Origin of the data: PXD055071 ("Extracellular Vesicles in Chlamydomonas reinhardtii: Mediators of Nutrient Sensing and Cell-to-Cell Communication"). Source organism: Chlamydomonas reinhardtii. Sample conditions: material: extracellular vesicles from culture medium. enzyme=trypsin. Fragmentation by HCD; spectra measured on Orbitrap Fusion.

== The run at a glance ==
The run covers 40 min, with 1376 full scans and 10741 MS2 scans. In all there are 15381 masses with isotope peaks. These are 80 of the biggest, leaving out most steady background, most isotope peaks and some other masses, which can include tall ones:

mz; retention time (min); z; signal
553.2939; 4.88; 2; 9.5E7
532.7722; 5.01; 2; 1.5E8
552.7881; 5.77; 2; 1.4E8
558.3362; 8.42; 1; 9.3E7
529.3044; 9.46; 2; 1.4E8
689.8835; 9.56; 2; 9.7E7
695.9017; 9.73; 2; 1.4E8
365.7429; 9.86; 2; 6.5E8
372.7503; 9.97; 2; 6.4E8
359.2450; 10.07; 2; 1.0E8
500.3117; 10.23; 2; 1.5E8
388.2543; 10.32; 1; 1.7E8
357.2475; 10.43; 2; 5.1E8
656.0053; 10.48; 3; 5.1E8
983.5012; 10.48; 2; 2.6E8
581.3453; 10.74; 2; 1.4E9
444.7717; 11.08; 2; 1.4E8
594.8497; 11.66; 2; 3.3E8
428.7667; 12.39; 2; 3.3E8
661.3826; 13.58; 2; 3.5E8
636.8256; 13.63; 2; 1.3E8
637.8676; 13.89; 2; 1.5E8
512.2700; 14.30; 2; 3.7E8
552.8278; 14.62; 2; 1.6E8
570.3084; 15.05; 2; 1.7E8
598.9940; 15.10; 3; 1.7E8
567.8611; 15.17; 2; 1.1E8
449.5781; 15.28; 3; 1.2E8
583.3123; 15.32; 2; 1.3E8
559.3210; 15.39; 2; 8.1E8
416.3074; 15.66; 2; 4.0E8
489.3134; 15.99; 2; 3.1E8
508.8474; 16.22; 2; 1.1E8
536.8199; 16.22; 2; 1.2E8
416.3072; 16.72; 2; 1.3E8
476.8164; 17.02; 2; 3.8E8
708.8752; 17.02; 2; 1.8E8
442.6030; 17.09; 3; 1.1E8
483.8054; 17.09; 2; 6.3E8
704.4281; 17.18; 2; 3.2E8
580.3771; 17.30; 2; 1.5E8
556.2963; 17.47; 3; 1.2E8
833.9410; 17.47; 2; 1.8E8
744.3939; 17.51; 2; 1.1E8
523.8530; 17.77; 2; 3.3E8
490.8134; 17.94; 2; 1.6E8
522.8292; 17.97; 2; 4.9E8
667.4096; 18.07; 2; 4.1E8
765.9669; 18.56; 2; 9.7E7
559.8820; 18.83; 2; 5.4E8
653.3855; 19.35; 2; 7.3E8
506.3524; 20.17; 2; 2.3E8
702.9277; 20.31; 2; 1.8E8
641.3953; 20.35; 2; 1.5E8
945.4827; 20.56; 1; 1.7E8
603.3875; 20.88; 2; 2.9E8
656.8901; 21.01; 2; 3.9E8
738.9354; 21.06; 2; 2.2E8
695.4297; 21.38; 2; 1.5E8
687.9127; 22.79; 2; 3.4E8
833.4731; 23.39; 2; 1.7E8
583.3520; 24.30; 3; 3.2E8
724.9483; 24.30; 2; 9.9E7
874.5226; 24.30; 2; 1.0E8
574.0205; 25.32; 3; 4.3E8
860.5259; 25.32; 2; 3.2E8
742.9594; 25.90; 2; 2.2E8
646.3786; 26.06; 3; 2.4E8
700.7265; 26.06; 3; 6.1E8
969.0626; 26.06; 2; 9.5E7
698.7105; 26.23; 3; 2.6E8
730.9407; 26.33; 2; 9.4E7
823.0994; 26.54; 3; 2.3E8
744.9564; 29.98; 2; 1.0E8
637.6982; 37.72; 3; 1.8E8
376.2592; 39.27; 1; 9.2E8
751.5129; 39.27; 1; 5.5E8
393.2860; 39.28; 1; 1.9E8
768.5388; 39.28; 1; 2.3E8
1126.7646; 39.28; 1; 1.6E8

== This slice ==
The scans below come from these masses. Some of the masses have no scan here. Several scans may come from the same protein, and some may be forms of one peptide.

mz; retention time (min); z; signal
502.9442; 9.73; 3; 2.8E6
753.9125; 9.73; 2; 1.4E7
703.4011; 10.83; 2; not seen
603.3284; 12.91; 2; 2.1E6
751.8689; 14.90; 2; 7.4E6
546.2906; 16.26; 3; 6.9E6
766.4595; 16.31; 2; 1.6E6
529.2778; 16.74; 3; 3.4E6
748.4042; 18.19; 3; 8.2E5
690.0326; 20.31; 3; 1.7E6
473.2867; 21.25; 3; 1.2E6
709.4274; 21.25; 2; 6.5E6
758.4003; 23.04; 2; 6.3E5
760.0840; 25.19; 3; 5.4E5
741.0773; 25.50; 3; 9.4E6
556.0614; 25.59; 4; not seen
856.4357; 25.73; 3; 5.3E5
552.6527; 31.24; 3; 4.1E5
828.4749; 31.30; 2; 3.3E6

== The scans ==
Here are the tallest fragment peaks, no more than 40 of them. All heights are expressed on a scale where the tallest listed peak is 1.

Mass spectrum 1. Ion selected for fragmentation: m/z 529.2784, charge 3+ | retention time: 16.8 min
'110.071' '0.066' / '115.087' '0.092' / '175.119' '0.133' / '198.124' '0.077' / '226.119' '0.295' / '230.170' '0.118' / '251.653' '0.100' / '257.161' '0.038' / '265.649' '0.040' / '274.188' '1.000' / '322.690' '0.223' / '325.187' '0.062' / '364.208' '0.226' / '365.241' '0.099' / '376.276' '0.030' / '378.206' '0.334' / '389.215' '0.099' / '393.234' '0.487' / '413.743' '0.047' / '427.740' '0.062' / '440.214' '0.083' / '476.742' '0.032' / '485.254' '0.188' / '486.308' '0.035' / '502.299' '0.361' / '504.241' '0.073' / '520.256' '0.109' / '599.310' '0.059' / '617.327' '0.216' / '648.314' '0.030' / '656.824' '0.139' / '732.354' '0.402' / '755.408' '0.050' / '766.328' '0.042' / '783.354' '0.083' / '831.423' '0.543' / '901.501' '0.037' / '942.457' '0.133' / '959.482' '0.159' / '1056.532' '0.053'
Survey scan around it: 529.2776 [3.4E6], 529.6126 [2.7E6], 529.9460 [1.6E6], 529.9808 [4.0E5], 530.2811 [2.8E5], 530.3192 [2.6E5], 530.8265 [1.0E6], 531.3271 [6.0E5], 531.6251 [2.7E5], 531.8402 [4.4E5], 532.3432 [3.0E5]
Best match: (tmt)-YHPQVDLDDVR, almost certain, 99%
Protein: Glutamate dehydrogenase (CHLRE_05g232150v5, A0A2K3DS23)
Peak labels:
m/z 175.119: y(1)
m/z 274.188: y(2)
m/z 389.215: y(3)
m/z 504.241: y(4)
m/z 617.327: y(5)
m/z 732.354: y(6)
m/z 831.423: y(7)
m/z 959.482: y(8)
m/z 1056.532: y(9)
m/z 393.234: b(1)
m/z 265.649: b(2)^2
m/z 755.408: b(4)
m/z 378.206: b(4)^2
m/z 427.740: b(5)^2
m/z 485.254: b(6)^2
m/z 599.310: b(8)^2
m/z 656.824: b(9)^2
m/z 257.161: y(2)-17
m/z 942.457: y(8)-17
m/z 520.256: y(9)-17^2
m/z 476.742: b(6)-17^2
m/z 648.314: b(9)-17^2
m/z 365.241: a(1)
m/z 502.299: a(2)
m/z 198.124: int. PQ-28
m/z 226.119: int. PQ
m/z 325.187: int. PQV
m/z 440.214: int. PQVD
m/z 110.071: imm. H
m/z 230.170: tag ion

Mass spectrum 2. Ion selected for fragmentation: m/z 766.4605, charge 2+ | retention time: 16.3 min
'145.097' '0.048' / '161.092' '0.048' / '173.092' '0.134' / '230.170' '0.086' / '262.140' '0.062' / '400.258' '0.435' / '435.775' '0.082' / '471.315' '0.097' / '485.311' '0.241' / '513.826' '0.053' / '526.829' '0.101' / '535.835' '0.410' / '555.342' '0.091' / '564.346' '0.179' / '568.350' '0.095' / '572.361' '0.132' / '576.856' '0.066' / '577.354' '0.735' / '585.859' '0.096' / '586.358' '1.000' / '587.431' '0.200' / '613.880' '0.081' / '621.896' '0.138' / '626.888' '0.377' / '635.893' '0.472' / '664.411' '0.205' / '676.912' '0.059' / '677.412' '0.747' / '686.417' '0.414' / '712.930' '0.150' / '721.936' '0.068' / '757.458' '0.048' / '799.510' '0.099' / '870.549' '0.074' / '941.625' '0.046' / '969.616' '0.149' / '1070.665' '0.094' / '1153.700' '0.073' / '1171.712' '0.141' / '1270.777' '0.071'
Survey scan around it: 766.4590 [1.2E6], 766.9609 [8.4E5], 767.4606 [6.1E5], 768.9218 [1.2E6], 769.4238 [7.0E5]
Best match: (tmt)-K(tmt)PDAVTTVTAA, almost certain, 99%
Protein: Centromere protein J C-terminal domain-containing protein (CHLRE_06g303200v5, A0A2K3DR82)
Peak labels:
m/z 161.092: y(2)
m/z 262.140: y(3)
m/z 587.431: b(1)
m/z 799.510: b(3)
m/z 870.549: b(4)
m/z 969.616: b(5)
m/z 485.311: b(5)^2
m/z 1070.665: b(6)
m/z 535.835: b(6)^2
m/z 1171.712: b(7)
m/z 586.358: b(7)^2
m/z 1270.777: b(8)
m/z 635.893: b(8)^2
m/z 686.417: b(9)^2
m/z 721.936: b(10)^2
m/z 526.829: b(6)-18^2
m/z 1153.700: b(7)-18
m/z 577.354: b(7)-18^2
m/z 626.888: b(8)-18^2
m/z 677.412: b(9)-18^2
m/z 712.930: b(10)-18^2
m/z 941.625: a(5)
m/z 757.458: prec-18^2
m/z 145.097: int. TA-28
m/z 173.092: int. TA
m/z 230.170: tag ion

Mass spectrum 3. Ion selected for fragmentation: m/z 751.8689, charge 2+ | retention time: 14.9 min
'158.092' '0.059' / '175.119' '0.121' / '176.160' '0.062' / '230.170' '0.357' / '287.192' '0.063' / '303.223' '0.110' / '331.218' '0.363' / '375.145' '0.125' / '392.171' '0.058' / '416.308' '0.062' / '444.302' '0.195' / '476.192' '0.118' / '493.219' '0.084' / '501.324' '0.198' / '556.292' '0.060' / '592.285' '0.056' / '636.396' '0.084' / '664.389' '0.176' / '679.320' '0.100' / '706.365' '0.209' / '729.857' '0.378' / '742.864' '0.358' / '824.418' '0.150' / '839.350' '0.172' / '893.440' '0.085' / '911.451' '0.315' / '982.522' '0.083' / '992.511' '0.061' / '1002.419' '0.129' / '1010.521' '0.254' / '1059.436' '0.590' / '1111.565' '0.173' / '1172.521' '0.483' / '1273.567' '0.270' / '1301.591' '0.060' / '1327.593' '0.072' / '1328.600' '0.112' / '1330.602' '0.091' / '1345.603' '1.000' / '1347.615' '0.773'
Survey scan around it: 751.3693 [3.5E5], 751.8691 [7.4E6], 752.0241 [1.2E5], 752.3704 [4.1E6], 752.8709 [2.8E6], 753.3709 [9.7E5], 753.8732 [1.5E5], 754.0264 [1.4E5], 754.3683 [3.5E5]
Best match: (tmt)-TLGYC(cam)SVTC(cam)GR, almost certain, 99%
Protein: G8 domain-containing protein (CHLRE_06g279700v5, A0A2K3DPJ3)
Peak labels:
m/z 175.119: y(1)
m/z 392.171: y(3)
m/z 493.219: y(4)
m/z 592.285: y(5)
m/z 679.320: y(6)
m/z 839.350: y(7)
m/z 1002.419: y(8)
m/z 1059.436: y(9)
m/z 1172.521: y(10)
m/z 331.218: b(1)
m/z 444.302: b(2)
m/z 501.324: b(3)
m/z 664.389: b(4)
m/z 824.418: b(5)
m/z 911.451: b(6)
m/z 1010.521: b(7)
m/z 1111.565: b(8)
m/z 158.092: y(1)-17
m/z 375.145: y(3)-17
m/z 476.192: y(4)-17
m/z 893.440: b(6)-18
m/z 992.511: b(7)-18
m/z 303.223: a(1)
m/z 416.308: a(2)
m/z 636.396: a(4)
m/z 982.522: a(7)
m/z 742.864: prec-18^2
m/z 230.170: tag ion

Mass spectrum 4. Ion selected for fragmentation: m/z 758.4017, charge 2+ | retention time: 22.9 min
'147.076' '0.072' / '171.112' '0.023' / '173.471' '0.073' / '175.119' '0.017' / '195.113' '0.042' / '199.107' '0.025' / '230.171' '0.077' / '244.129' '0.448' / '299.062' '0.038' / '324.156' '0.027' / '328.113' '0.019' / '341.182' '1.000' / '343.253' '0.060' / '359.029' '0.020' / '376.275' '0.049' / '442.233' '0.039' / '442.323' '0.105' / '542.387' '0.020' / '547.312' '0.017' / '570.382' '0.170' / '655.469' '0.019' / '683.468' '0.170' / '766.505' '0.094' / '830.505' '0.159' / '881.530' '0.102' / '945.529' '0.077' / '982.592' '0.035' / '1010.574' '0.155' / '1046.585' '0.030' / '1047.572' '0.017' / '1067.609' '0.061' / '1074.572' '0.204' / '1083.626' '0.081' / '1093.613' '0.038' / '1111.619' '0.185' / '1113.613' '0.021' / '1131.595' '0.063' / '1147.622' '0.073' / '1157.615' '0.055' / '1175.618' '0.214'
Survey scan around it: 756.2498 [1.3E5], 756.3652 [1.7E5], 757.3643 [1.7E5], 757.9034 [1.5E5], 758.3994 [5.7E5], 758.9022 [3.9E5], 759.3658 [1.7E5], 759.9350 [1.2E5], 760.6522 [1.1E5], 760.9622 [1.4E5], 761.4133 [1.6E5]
Best match: (tmt)-LVQLM(ox)N(deam)ETPPQ, almost certain, 99%
Protein: Polycystin cation channel PKD1/PKD2 domain-containing protein (CHLRE_17g715300v5, A0A2K3CPX6)
Peak labels:
m/z 147.076: y(1)
m/z 244.129: y(2)
m/z 341.182: y(3)
m/z 442.233: y(4)
m/z 343.253: b(1)
m/z 442.323: b(2)
m/z 570.382: b(3)
m/z 683.468: b(4)
m/z 830.505: b(5)
m/z 945.529: b(6)
m/z 1074.572: b(7)
m/z 1175.618: b(8)
m/z 324.156: y(3)-17
m/z 766.505: b(5)-64
m/z 881.530: b(6)-64
m/z 1010.574: b(7)-64
m/z 1111.619: b(8)-64
m/z 1157.615: b(8)-18
m/z 542.387: a(3)
m/z 655.469: a(4)
m/z 1147.622: a(8)
m/z 171.112: int. TP-28
m/z 195.113: int. PP
m/z 199.107: int. TP
m/z 230.171: tag ion

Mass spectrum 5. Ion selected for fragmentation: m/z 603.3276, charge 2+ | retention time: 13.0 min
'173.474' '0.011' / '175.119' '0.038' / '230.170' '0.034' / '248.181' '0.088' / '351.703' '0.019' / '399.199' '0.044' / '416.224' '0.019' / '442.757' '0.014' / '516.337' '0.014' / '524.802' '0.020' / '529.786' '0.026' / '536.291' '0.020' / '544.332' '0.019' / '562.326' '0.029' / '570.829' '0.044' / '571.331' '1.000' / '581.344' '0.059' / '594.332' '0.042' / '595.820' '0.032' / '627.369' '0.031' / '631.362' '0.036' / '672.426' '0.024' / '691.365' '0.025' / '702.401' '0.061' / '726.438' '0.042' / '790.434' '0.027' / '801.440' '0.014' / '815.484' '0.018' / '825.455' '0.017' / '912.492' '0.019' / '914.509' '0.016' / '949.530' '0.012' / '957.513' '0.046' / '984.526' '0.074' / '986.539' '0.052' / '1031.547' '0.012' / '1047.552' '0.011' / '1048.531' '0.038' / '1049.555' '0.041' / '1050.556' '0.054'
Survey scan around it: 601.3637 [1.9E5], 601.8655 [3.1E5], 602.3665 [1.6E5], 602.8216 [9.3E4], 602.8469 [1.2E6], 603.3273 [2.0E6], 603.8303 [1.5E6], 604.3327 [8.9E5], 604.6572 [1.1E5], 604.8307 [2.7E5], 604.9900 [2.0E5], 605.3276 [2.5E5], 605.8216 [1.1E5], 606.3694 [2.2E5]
Best match: (tmt)-SGGLM(ox)VPGSR, highly likely, 90%
Protein: G8 domain-containing protein (CHLRE_06g279700v5, A0A2K3DPJ3)
Peak labels:
m/z 175.119: y(1)
m/z 416.224: y(4)
m/z 544.332: b(4)
m/z 691.365: b(5)
m/z 790.434: b(6)
m/z 1031.547: b(9)
m/z 399.199: y(4)-17
m/z 825.455: y(9)-64
m/z 627.369: b(5)-64
m/z 726.438: b(6)-64
m/z 516.337: a(4)
m/z 571.331: prec-64^2
m/z 594.332: prec-18^2
m/z 230.170: tag ion

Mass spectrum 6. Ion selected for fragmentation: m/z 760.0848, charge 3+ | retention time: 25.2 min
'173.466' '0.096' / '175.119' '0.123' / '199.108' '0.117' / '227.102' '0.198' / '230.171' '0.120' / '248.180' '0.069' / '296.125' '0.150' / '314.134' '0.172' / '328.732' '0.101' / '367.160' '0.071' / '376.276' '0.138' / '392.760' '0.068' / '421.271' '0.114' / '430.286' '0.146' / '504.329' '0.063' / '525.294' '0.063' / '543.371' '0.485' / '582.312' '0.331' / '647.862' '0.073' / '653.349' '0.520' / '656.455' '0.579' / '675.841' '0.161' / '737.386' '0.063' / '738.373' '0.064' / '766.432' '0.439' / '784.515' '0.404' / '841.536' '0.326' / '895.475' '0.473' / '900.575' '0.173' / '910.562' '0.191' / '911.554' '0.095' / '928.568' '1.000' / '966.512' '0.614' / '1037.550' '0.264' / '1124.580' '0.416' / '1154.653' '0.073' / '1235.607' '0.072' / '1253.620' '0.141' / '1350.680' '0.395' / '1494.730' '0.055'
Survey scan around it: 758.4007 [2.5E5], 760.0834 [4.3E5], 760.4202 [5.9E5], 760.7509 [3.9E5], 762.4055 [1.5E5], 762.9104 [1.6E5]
Best match: (tmt)-SILLQGSPESAAELAGGH(cam)VR, more likely than not, 70%
Protein: G8 domain-containing protein (CHLRE_06g279700v5, A0A2K3DPJ3), if the peptide is right
Peak labels:
m/z 175.119: y(1)
m/z 525.294: y(4)
m/z 582.312: y(5)
m/z 653.349: y(6)
m/z 766.432: y(7)
m/z 895.475: y(8)
m/z 966.512: y(9)
m/z 1037.550: y(10)
m/z 1124.580: y(11)
m/z 1253.620: y(12)
m/z 1350.680: y(13)
m/z 675.841: y(13)^2
m/z 1494.730: y(15)
m/z 430.286: b(2)
m/z 543.371: b(3)
m/z 656.455: b(4)
m/z 784.515: b(5)
m/z 841.536: b(6)
m/z 928.568: b(7)
m/z 1154.653: b(9)
m/z 1235.607: y(12)-18
m/z 910.562: b(7)-18
m/z 900.575: a(7)
m/z 199.108: int. PE-28
m/z 227.102: int. PE
m/z 296.125: int. SPE-18
m/z 314.134: int. SPE
m/z 230.171: tag ion

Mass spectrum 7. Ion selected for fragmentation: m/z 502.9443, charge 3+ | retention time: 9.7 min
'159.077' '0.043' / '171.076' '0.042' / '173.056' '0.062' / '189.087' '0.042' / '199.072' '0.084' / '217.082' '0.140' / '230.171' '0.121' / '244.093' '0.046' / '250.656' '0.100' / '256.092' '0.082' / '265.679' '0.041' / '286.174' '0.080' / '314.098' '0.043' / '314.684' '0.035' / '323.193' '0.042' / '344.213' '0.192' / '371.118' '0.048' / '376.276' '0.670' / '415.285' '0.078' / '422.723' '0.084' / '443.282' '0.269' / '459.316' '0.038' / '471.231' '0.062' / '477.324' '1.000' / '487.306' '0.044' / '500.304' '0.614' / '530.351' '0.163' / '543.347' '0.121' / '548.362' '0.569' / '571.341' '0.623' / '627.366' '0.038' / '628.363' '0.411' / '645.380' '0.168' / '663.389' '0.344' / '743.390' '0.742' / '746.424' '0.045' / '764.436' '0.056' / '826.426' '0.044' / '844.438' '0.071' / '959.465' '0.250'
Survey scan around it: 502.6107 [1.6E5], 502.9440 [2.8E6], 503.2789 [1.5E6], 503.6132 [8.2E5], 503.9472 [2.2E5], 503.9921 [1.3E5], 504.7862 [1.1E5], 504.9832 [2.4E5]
Best match: (tmt)-NVGAGDTDATK(tmt), almost certain, 99%
Protein: Polycystin cation channel PKD1/PKD2 domain-containing protein (CHLRE_17g715300v5, A0A2K3CPX6)
Peak labels:
m/z 376.276: y(1)
m/z 477.324: y(2)
m/z 548.362: y(3)
m/z 663.389: y(4)
m/z 764.436: y(5)
m/z 344.213: b(1)
m/z 443.282: b(2)
m/z 500.304: b(3)
m/z 571.341: b(4)
m/z 628.363: b(5)
m/z 743.390: b(6)
m/z 844.438: b(7)
m/z 959.465: b(8)
m/z 459.316: y(2)-18
m/z 530.351: y(3)-18
m/z 265.679: y(3)-18^2
m/z 645.380: y(4)-18
m/z 323.193: y(4)-18^2
m/z 746.424: y(5)-18
m/z 826.426: b(7)-18
m/z 415.285: a(2)
m/z 543.347: a(4)
m/z 173.056: int. GD
m/z 189.087: int. DT-28
m/z 199.072: int. DT-18
m/z 217.082: int. DT
m/z 244.093: int. AGD
m/z 230.171: tag ion

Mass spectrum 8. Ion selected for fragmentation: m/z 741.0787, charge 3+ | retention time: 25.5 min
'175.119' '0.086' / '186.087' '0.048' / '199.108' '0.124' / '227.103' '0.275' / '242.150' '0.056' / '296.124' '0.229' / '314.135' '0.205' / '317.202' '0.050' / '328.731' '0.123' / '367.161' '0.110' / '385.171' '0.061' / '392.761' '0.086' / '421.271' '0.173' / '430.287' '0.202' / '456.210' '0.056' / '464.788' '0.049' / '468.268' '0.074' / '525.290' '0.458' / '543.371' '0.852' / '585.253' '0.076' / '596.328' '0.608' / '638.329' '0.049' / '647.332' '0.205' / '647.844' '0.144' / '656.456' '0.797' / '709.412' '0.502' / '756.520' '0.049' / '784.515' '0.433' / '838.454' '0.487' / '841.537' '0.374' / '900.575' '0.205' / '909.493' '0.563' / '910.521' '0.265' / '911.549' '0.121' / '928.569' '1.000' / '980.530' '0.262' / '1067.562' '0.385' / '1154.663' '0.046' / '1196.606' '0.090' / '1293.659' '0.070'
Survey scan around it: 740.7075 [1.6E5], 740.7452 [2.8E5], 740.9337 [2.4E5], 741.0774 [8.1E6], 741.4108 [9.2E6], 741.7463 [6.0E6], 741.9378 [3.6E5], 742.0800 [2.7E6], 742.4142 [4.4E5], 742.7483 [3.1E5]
Best match: (tmt)-SILLQGSPESAAELAGGHVR, almost certain, 99%
Protein: G8 domain-containing protein (CHLRE_06g279700v5, A0A2K3DPJ3)
Peak labels:
m/z 175.119: y(1)
m/z 468.268: y(4)
m/z 525.290: y(5)
m/z 596.328: y(6)
m/z 709.412: y(7)
m/z 838.454: y(8)
m/z 909.493: y(9)
m/z 980.530: y(10)
m/z 1067.562: y(11)
m/z 1196.606: y(12)
m/z 1293.659: y(13)
m/z 647.332: y(13)^2
m/z 317.202: b(1)
m/z 430.287: b(2)
m/z 543.371: b(3)
m/z 656.456: b(4)
m/z 784.515: b(5)
m/z 841.537: b(6)
m/z 928.569: b(7)
m/z 1154.663: b(9)
m/z 638.329: y(13)-18^2
m/z 911.549: b(7)-17
m/z 756.520: a(5)
m/z 900.575: a(7)
m/z 186.087: int. QG
m/z 199.108: int. PE-28
m/z 227.103: int. PE
m/z 242.150: int. LQ
m/z 296.124: int. SPE-18
m/z 314.135: int. SPE
m/z 385.171: int. PESA
m/z 456.210: int. PESAA
m/z 585.253: int. PESAAE

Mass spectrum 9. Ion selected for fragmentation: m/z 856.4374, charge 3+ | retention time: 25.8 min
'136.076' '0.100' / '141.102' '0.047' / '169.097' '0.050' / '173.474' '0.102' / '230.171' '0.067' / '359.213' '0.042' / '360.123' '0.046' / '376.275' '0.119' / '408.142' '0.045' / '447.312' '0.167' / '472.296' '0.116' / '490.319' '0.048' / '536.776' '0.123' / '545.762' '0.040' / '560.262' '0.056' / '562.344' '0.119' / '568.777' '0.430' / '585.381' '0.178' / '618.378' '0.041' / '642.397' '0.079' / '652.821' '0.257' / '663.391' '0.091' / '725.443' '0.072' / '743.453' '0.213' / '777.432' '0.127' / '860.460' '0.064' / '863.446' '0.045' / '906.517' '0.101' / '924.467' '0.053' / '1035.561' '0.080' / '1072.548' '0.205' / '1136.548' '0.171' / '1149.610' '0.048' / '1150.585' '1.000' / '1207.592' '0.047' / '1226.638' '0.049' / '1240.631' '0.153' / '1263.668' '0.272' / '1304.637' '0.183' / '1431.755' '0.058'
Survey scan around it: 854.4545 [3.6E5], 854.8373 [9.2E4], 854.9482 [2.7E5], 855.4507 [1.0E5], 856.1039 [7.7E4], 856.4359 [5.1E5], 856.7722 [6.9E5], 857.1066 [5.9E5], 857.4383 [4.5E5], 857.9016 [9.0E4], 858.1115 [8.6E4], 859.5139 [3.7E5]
Best match: (tmt)-EIIGTYEDIPAPDM(ox)NTDAK(tmt), almost certain, 99%
Protein: Glutamate dehydrogenase (CHLRE_05g232150v5, A0A2K3DS23)
Peak labels:
m/z 376.275: y(1)
m/z 447.312: y(2)
m/z 562.344: y(3)
m/z 663.391: y(4)
m/z 777.432: y(5)
m/z 924.467: y(6)
m/z 1136.548: y(8)
m/z 568.777: y(8)^2
m/z 1207.592: y(9)
m/z 1304.637: y(10)
m/z 652.821: y(10)^2
m/z 359.213: b(1)
m/z 472.296: b(2)
m/z 585.381: b(3)
m/z 642.397: b(4)
m/z 743.453: b(5)
m/z 906.517: b(6)
m/z 1035.561: b(7)
m/z 1150.585: b(8)
m/z 1263.668: b(9)
m/z 1431.755: b(11)
m/z 1072.548: y(8)-64
m/z 536.776: y(8)-64^2
m/z 560.262: y(8)-17^2
m/z 1240.631: y(10)-64
m/z 725.443: b(5)-18
m/z 141.102: int. PA-28
m/z 169.097: int. PA
m/z 360.123: int. PDM(ox)
m/z 408.142: int. YED
m/z 136.076: imm. Y
m/z 230.171: tag ion

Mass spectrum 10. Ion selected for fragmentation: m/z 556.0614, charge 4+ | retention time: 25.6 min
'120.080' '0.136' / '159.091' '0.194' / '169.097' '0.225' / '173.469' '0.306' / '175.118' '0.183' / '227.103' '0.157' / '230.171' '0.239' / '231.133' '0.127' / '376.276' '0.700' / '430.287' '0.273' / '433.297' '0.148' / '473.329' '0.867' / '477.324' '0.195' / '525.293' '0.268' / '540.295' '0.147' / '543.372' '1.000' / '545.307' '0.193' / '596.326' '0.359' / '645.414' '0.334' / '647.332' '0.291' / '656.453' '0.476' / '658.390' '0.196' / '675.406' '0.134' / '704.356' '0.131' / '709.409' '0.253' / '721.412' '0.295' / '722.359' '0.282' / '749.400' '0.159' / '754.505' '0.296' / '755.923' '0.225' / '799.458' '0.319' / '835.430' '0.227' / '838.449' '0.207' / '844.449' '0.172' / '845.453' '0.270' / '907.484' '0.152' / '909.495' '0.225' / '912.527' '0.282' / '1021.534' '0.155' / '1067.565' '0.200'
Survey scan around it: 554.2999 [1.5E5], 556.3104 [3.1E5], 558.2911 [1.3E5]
The same neutral mass as scan 8, in a different charge state and at about the same time. Recurring here: scan 8's y(1), y(5), y(6), y(7), y(8), y(9), y(11) and y(13)^2.
Best match: (tmt)-SILLQGSPESAAELAGGHVR, almost certain, 99%
Protein: G8 domain-containing protein (CHLRE_06g279700v5, A0A2K3DPJ3)
Peak labels:
m/z 175.118: y(1)
m/z 525.293: y(5)
m/z 596.326: y(6)
m/z 709.409: y(7)
m/z 838.449: y(8)
m/z 909.495: y(9)
m/z 1067.565: y(11)
m/z 647.332: y(13)^2
m/z 430.287: b(2)
m/z 543.372: b(3)
m/z 656.453: b(4)
m/z 230.171: tag ion

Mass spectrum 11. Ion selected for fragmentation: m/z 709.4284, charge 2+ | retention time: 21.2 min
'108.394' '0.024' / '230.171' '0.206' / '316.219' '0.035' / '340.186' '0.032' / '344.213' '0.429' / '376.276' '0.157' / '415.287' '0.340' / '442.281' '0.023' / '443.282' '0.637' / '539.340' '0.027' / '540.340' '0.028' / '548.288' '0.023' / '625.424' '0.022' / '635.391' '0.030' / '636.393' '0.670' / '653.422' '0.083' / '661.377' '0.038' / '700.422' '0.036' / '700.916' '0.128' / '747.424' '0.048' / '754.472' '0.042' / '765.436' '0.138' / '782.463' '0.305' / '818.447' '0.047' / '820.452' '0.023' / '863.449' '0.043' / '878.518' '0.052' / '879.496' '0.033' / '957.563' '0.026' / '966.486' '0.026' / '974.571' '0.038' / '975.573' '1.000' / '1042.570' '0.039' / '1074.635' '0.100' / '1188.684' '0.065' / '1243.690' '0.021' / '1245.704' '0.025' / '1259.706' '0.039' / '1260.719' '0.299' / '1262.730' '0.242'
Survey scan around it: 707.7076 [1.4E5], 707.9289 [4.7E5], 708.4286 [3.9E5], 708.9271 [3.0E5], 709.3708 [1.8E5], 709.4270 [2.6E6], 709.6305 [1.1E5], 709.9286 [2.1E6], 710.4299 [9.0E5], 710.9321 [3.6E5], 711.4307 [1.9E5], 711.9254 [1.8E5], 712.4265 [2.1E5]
Best match: (tmt)-NVPLEPYK(tmt), almost certain, 99%
Protein: G8 domain-containing protein (CHLRE_06g279700v5, A0A2K3DPJ3)
Peak labels:
m/z 376.276: y(1)
m/z 539.340: y(2)
m/z 636.393: y(3)
m/z 765.436: y(4)
m/z 878.518: y(5)
m/z 975.573: y(6)
m/z 1074.635: y(7)
m/z 344.213: b(1)
m/z 443.282: b(2)
m/z 540.340: b(3)
m/z 653.422: b(4)
m/z 782.463: b(5)
m/z 1042.570: b(7)
m/z 747.424: y(4)-18
m/z 957.563: y(6)-18
m/z 316.219: a(1)
m/z 415.287: a(2)
m/z 625.424: a(4)
m/z 754.472: a(5)
m/z 700.422: prec-18^2
m/z 700.916: prec-17^2
m/z 340.186: int. PLE
m/z 230.171: tag ion

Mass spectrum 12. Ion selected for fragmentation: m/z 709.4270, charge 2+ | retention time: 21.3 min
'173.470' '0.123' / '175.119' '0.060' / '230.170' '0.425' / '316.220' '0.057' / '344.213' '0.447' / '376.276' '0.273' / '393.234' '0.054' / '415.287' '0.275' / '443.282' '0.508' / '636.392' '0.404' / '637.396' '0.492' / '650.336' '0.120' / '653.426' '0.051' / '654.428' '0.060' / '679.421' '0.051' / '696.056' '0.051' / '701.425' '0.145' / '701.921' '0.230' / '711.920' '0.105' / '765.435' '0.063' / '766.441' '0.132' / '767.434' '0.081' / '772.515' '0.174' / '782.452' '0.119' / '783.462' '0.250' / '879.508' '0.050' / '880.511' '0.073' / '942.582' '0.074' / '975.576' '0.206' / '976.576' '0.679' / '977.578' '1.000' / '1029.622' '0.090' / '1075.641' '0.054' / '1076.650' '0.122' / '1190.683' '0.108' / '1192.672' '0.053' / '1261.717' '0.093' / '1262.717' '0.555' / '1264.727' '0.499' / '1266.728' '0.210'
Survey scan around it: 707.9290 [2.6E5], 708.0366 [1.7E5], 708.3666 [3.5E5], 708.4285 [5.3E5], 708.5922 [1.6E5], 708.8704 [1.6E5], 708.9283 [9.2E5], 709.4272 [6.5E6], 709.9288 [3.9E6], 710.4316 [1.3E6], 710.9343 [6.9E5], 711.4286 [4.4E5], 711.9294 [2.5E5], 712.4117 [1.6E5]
Same precursor as scan 11 and at about the same time. Shared peaks include scan 11's b(1), b(2), y(1), y(3), y(4) and y(6).
Best match: (tmt)-NVPLEPYK(tmt), almost certain, 99%
Protein: G8 domain-containing protein (CHLRE_06g279700v5, A0A2K3DPJ3)
Peak labels:
m/z 376.276: y(1)
m/z 636.392: y(3)
m/z 765.435: y(4)
m/z 975.576: y(6)
m/z 344.213: b(1)
m/z 443.282: b(2)
m/z 879.508: b(6)
m/z 316.220: a(1)
m/z 415.287: a(2)
m/z 230.170: tag ion

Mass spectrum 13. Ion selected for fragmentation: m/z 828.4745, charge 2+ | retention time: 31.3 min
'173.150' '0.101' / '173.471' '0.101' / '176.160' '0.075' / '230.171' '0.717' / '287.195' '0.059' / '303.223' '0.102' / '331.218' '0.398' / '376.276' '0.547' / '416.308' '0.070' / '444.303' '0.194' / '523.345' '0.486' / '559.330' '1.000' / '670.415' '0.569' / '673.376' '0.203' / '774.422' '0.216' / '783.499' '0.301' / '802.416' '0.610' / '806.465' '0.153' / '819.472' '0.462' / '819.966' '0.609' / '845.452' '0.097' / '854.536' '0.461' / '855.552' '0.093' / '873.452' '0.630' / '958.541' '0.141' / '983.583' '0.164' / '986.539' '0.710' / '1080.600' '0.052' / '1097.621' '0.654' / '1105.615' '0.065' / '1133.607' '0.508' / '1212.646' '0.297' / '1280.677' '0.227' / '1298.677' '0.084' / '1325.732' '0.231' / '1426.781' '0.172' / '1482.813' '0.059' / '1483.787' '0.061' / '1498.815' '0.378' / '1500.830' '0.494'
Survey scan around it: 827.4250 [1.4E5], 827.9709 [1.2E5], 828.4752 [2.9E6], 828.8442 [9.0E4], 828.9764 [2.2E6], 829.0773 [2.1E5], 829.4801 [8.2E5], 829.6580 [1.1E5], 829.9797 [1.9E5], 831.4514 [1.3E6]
Best match: (tmt)-TLDNEALFFK(tmt), almost certain, 99%
Protein: Centromere protein J C-terminal domain-containing protein (CHLRE_06g303200v5, A0A2K3DR82)
Peak labels:
m/z 376.276: y(1)
m/z 523.345: y(2)
m/z 670.415: y(3)
m/z 783.499: y(4)
m/z 854.536: y(5)
m/z 983.583: y(6)
m/z 1097.621: y(7)
m/z 1212.646: y(8)
m/z 1325.732: y(9)
m/z 331.218: b(1)
m/z 444.303: b(2)
m/z 559.330: b(3)
m/z 673.376: b(4)
m/z 802.416: b(5)
m/z 873.452: b(6)
m/z 986.539: b(7)
m/z 1133.607: b(8)
m/z 1280.677: b(9)
m/z 1080.600: y(7)-17
m/z 303.223: a(1)
m/z 416.308: a(2)
m/z 774.422: a(5)
m/z 958.541: a(7)
m/z 1105.615: a(8)
m/z 819.472: prec-18^2
m/z 819.966: prec-17^2
m/z 230.171: tag ion

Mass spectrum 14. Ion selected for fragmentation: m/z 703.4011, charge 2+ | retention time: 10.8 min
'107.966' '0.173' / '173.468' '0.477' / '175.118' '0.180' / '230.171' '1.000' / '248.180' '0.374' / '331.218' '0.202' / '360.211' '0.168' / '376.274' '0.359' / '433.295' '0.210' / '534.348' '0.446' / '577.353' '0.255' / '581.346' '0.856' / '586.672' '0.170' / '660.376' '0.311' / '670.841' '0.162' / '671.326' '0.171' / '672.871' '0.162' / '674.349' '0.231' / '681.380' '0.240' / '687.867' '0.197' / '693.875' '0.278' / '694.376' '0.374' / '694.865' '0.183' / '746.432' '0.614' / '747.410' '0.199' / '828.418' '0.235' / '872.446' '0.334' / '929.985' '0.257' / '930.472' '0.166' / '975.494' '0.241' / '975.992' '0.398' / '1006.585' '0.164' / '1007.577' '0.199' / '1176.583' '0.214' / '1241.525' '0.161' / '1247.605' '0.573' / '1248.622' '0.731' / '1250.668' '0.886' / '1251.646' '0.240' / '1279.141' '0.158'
Best match: (tmt)-TVTEPDGTK(tmt), highly likely, 95%
Protein: Centromere protein J C-terminal domain-containing protein (CHLRE_06g303200v5, A0A2K3DR82)
Peak labels:
m/z 376.274: y(1)
m/z 534.348: y(3)
m/z 746.432: y(5)
m/z 331.218: b(1)
m/z 660.376: b(4)
m/z 872.446: b(6)
m/z 230.171: tag ion

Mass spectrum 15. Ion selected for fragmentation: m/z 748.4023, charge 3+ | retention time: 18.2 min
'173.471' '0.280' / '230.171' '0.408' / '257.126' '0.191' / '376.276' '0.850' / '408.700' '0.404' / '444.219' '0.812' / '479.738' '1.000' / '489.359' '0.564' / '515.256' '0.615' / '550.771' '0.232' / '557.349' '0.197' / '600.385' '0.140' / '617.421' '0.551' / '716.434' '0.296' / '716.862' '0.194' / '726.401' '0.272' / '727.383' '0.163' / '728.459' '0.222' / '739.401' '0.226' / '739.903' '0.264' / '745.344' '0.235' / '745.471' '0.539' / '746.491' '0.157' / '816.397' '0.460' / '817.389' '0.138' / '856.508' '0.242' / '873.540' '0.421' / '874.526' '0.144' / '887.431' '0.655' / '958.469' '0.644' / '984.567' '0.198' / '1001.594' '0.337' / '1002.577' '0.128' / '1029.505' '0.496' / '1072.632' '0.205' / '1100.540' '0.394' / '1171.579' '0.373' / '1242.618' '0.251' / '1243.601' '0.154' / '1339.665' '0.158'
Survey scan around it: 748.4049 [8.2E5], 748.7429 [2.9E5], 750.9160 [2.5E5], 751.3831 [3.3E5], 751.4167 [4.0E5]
Best match: (tmt)-EQEEAAAAAAAQQQQLK(tmt), highly likely, 90%
Protein: CCR4-NOT transcription complex subunit 1 (CHLRE_14g632950v5, A0A2K3CYY3)
Peak labels:
m/z 376.276: y(1)
m/z 489.359: y(2)
m/z 617.421: y(3)
m/z 745.471: y(4)
m/z 873.540: y(5)
m/z 1001.594: y(6)
m/z 1072.632: y(7)
m/z 816.397: b(5)
m/z 887.431: b(6)
m/z 958.469: b(7)
m/z 1029.505: b(8)
m/z 1100.540: b(9)
m/z 1171.579: b(10)
m/z 1242.618: b(11)
m/z 856.508: y(5)-17
m/z 984.567: y(6)-17
m/z 257.126: int. QQ
m/z 230.171: tag ion

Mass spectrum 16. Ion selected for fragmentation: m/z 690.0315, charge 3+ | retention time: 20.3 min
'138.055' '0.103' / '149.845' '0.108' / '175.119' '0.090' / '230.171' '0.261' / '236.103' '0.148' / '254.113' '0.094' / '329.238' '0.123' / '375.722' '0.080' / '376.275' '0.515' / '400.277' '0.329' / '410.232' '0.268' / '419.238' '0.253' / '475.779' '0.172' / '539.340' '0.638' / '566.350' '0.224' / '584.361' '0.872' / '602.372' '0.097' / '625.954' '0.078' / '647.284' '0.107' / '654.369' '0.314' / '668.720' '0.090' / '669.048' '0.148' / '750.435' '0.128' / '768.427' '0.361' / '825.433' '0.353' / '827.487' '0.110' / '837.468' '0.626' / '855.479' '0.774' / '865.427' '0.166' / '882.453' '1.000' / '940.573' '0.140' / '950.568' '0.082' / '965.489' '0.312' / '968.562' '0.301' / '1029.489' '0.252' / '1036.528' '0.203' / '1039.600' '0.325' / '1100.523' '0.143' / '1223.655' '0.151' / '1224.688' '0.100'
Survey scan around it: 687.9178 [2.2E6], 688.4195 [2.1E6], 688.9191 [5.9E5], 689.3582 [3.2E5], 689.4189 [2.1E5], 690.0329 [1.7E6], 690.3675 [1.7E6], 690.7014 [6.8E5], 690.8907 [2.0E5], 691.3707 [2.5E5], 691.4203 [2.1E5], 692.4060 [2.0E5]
Best match: (tmt)-VAPSPSSLAM(ox)GGNDYK(tmt), almost certain, 99%
Protein: Centromere protein J C-terminal domain-containing protein (CHLRE_06g303200v5, A0A2K3DR82)
Peak labels:
m/z 376.275: y(1)
m/z 539.340: y(2)
m/z 654.369: y(3)
m/z 825.433: y(5)
m/z 882.453: y(6)
m/z 1029.489: y(7)
m/z 1100.523: y(8)
m/z 329.238: b(1)
m/z 400.277: b(2)
m/z 584.361: b(4)
m/z 855.479: b(7)
m/z 968.562: b(8)
m/z 1039.600: b(9)
m/z 865.427: y(6)-17
m/z 965.489: y(7)-64
m/z 1036.528: y(8)-64
m/z 566.350: b(4)-18
m/z 750.435: b(6)-18
m/z 837.468: b(7)-18
m/z 827.487: a(7)
m/z 940.573: a(8)
m/z 230.171: tag ion

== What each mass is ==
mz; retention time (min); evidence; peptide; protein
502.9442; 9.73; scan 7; (tmt)-NVGAGDTDATK(tmt); Polycystin cation channel PKD1/PKD2 domain-containing protein (A0A2K3CPX6)
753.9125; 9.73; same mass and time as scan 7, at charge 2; (tmt)-NVGAGDTDATK(tmt); Polycystin cation channel PKD1/PKD2 domain-containing protein (A0A2K3CPX6)
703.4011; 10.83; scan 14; (tmt)-TVTEPDGTK(tmt); Centromere protein J C-terminal domain-containing protein (A0A2K3DR82)
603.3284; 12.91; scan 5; (tmt)-SGGLM(ox)VPGSR; G8 domain-containing protein (A0A2K3DPJ3)
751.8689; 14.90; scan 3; (tmt)-TLGYC(cam)SVTC(cam)GR; G8 domain-containing protein (A0A2K3DPJ3)
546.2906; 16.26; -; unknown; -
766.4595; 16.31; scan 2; (tmt)-K(tmt)PDAVTTVTAA; Centromere protein J C-terminal domain-containing protein (A0A2K3DR82)
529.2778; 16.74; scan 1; (tmt)-YHPQVDLDDVR; Glutamate dehydrogenase (A0A2K3DS23)
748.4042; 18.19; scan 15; (tmt)-EQEEAAAAAAAQQQQLK(tmt); CCR4-NOT transcription complex subunit 1 (A0A2K3CYY3)
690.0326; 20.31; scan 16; (tmt)-VAPSPSSLAM(ox)GGNDYK(tmt); Centromere protein J C-terminal domain-containing protein (A0A2K3DR82)
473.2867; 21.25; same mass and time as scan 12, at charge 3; (tmt)-NVPLEPYK(tmt); G8 domain-containing protein (A0A2K3DPJ3)
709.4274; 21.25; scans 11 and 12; (tmt)-NVPLEPYK(tmt); G8 domain-containing protein (A0A2K3DPJ3)
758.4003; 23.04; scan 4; (tmt)-LVQLM(ox)N(deam)ETPPQ; Polycystin cation channel PKD1/PKD2 domain-containing protein (A0A2K3CPX6)
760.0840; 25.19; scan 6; (tmt)-SILLQGSPESAAELAGGH(cam)VR (uncertain); G8 domain-containing protein (A0A2K3DPJ3), if the peptide is right
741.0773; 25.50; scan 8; (tmt)-SILLQGSPESAAELAGGHVR; G8 domain-containing protein (A0A2K3DPJ3)
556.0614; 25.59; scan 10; (tmt)-SILLQGSPESAAELAGGHVR; G8 domain-containing protein (A0A2K3DPJ3)
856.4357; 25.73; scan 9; (tmt)-EIIGTYEDIPAPDM(ox)NTDAK(tmt); Glutamate dehydrogenase (A0A2K3DS23)
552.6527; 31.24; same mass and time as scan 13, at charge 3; (tmt)-TLDNEALFFK(tmt); Centromere protein J C-terminal domain-containing protein (A0A2K3DR82)
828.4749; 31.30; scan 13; (tmt)-TLDNEALFFK(tmt); Centromere protein J C-terminal domain-containing protein (A0A2K3DR82)

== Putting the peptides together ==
- Scans 1 and 9: 2 peptides of Glutamate dehydrogenase (CHLRE_05g232150v5, A0A2K3DS23). These scans cover residues 108-118 and 167-185 of its 448 residues.
- Scans 2, 13, 14 and 16: 4 peptides of Centromere protein J C-terminal domain-containing protein (CHLRE_06g303200v5, A0A2K3DR82). These scans cover residues 1112-1120, 1723-1732, 2338-2348 and 2521-2536 of its 2574 residues.
- Scans 3, 5, 8, 10, 11 and 12: 4 peptides of G8 domain-containing protein (CHLRE_06g279700v5, A0A2K3DPJ3). These scans cover residues 172-191, 361-368, 819-828 and 942-952 of its 3831 residues. Scan 6 may belong here too.
- Scans 4 and 7: 2 peptides of Polycystin cation channel PKD1/PKD2 domain-containing protein (CHLRE_17g715300v5, A0A2K3CPX6). These scans cover residues 1525-1535 and 1634-1644 of its 1644 residues.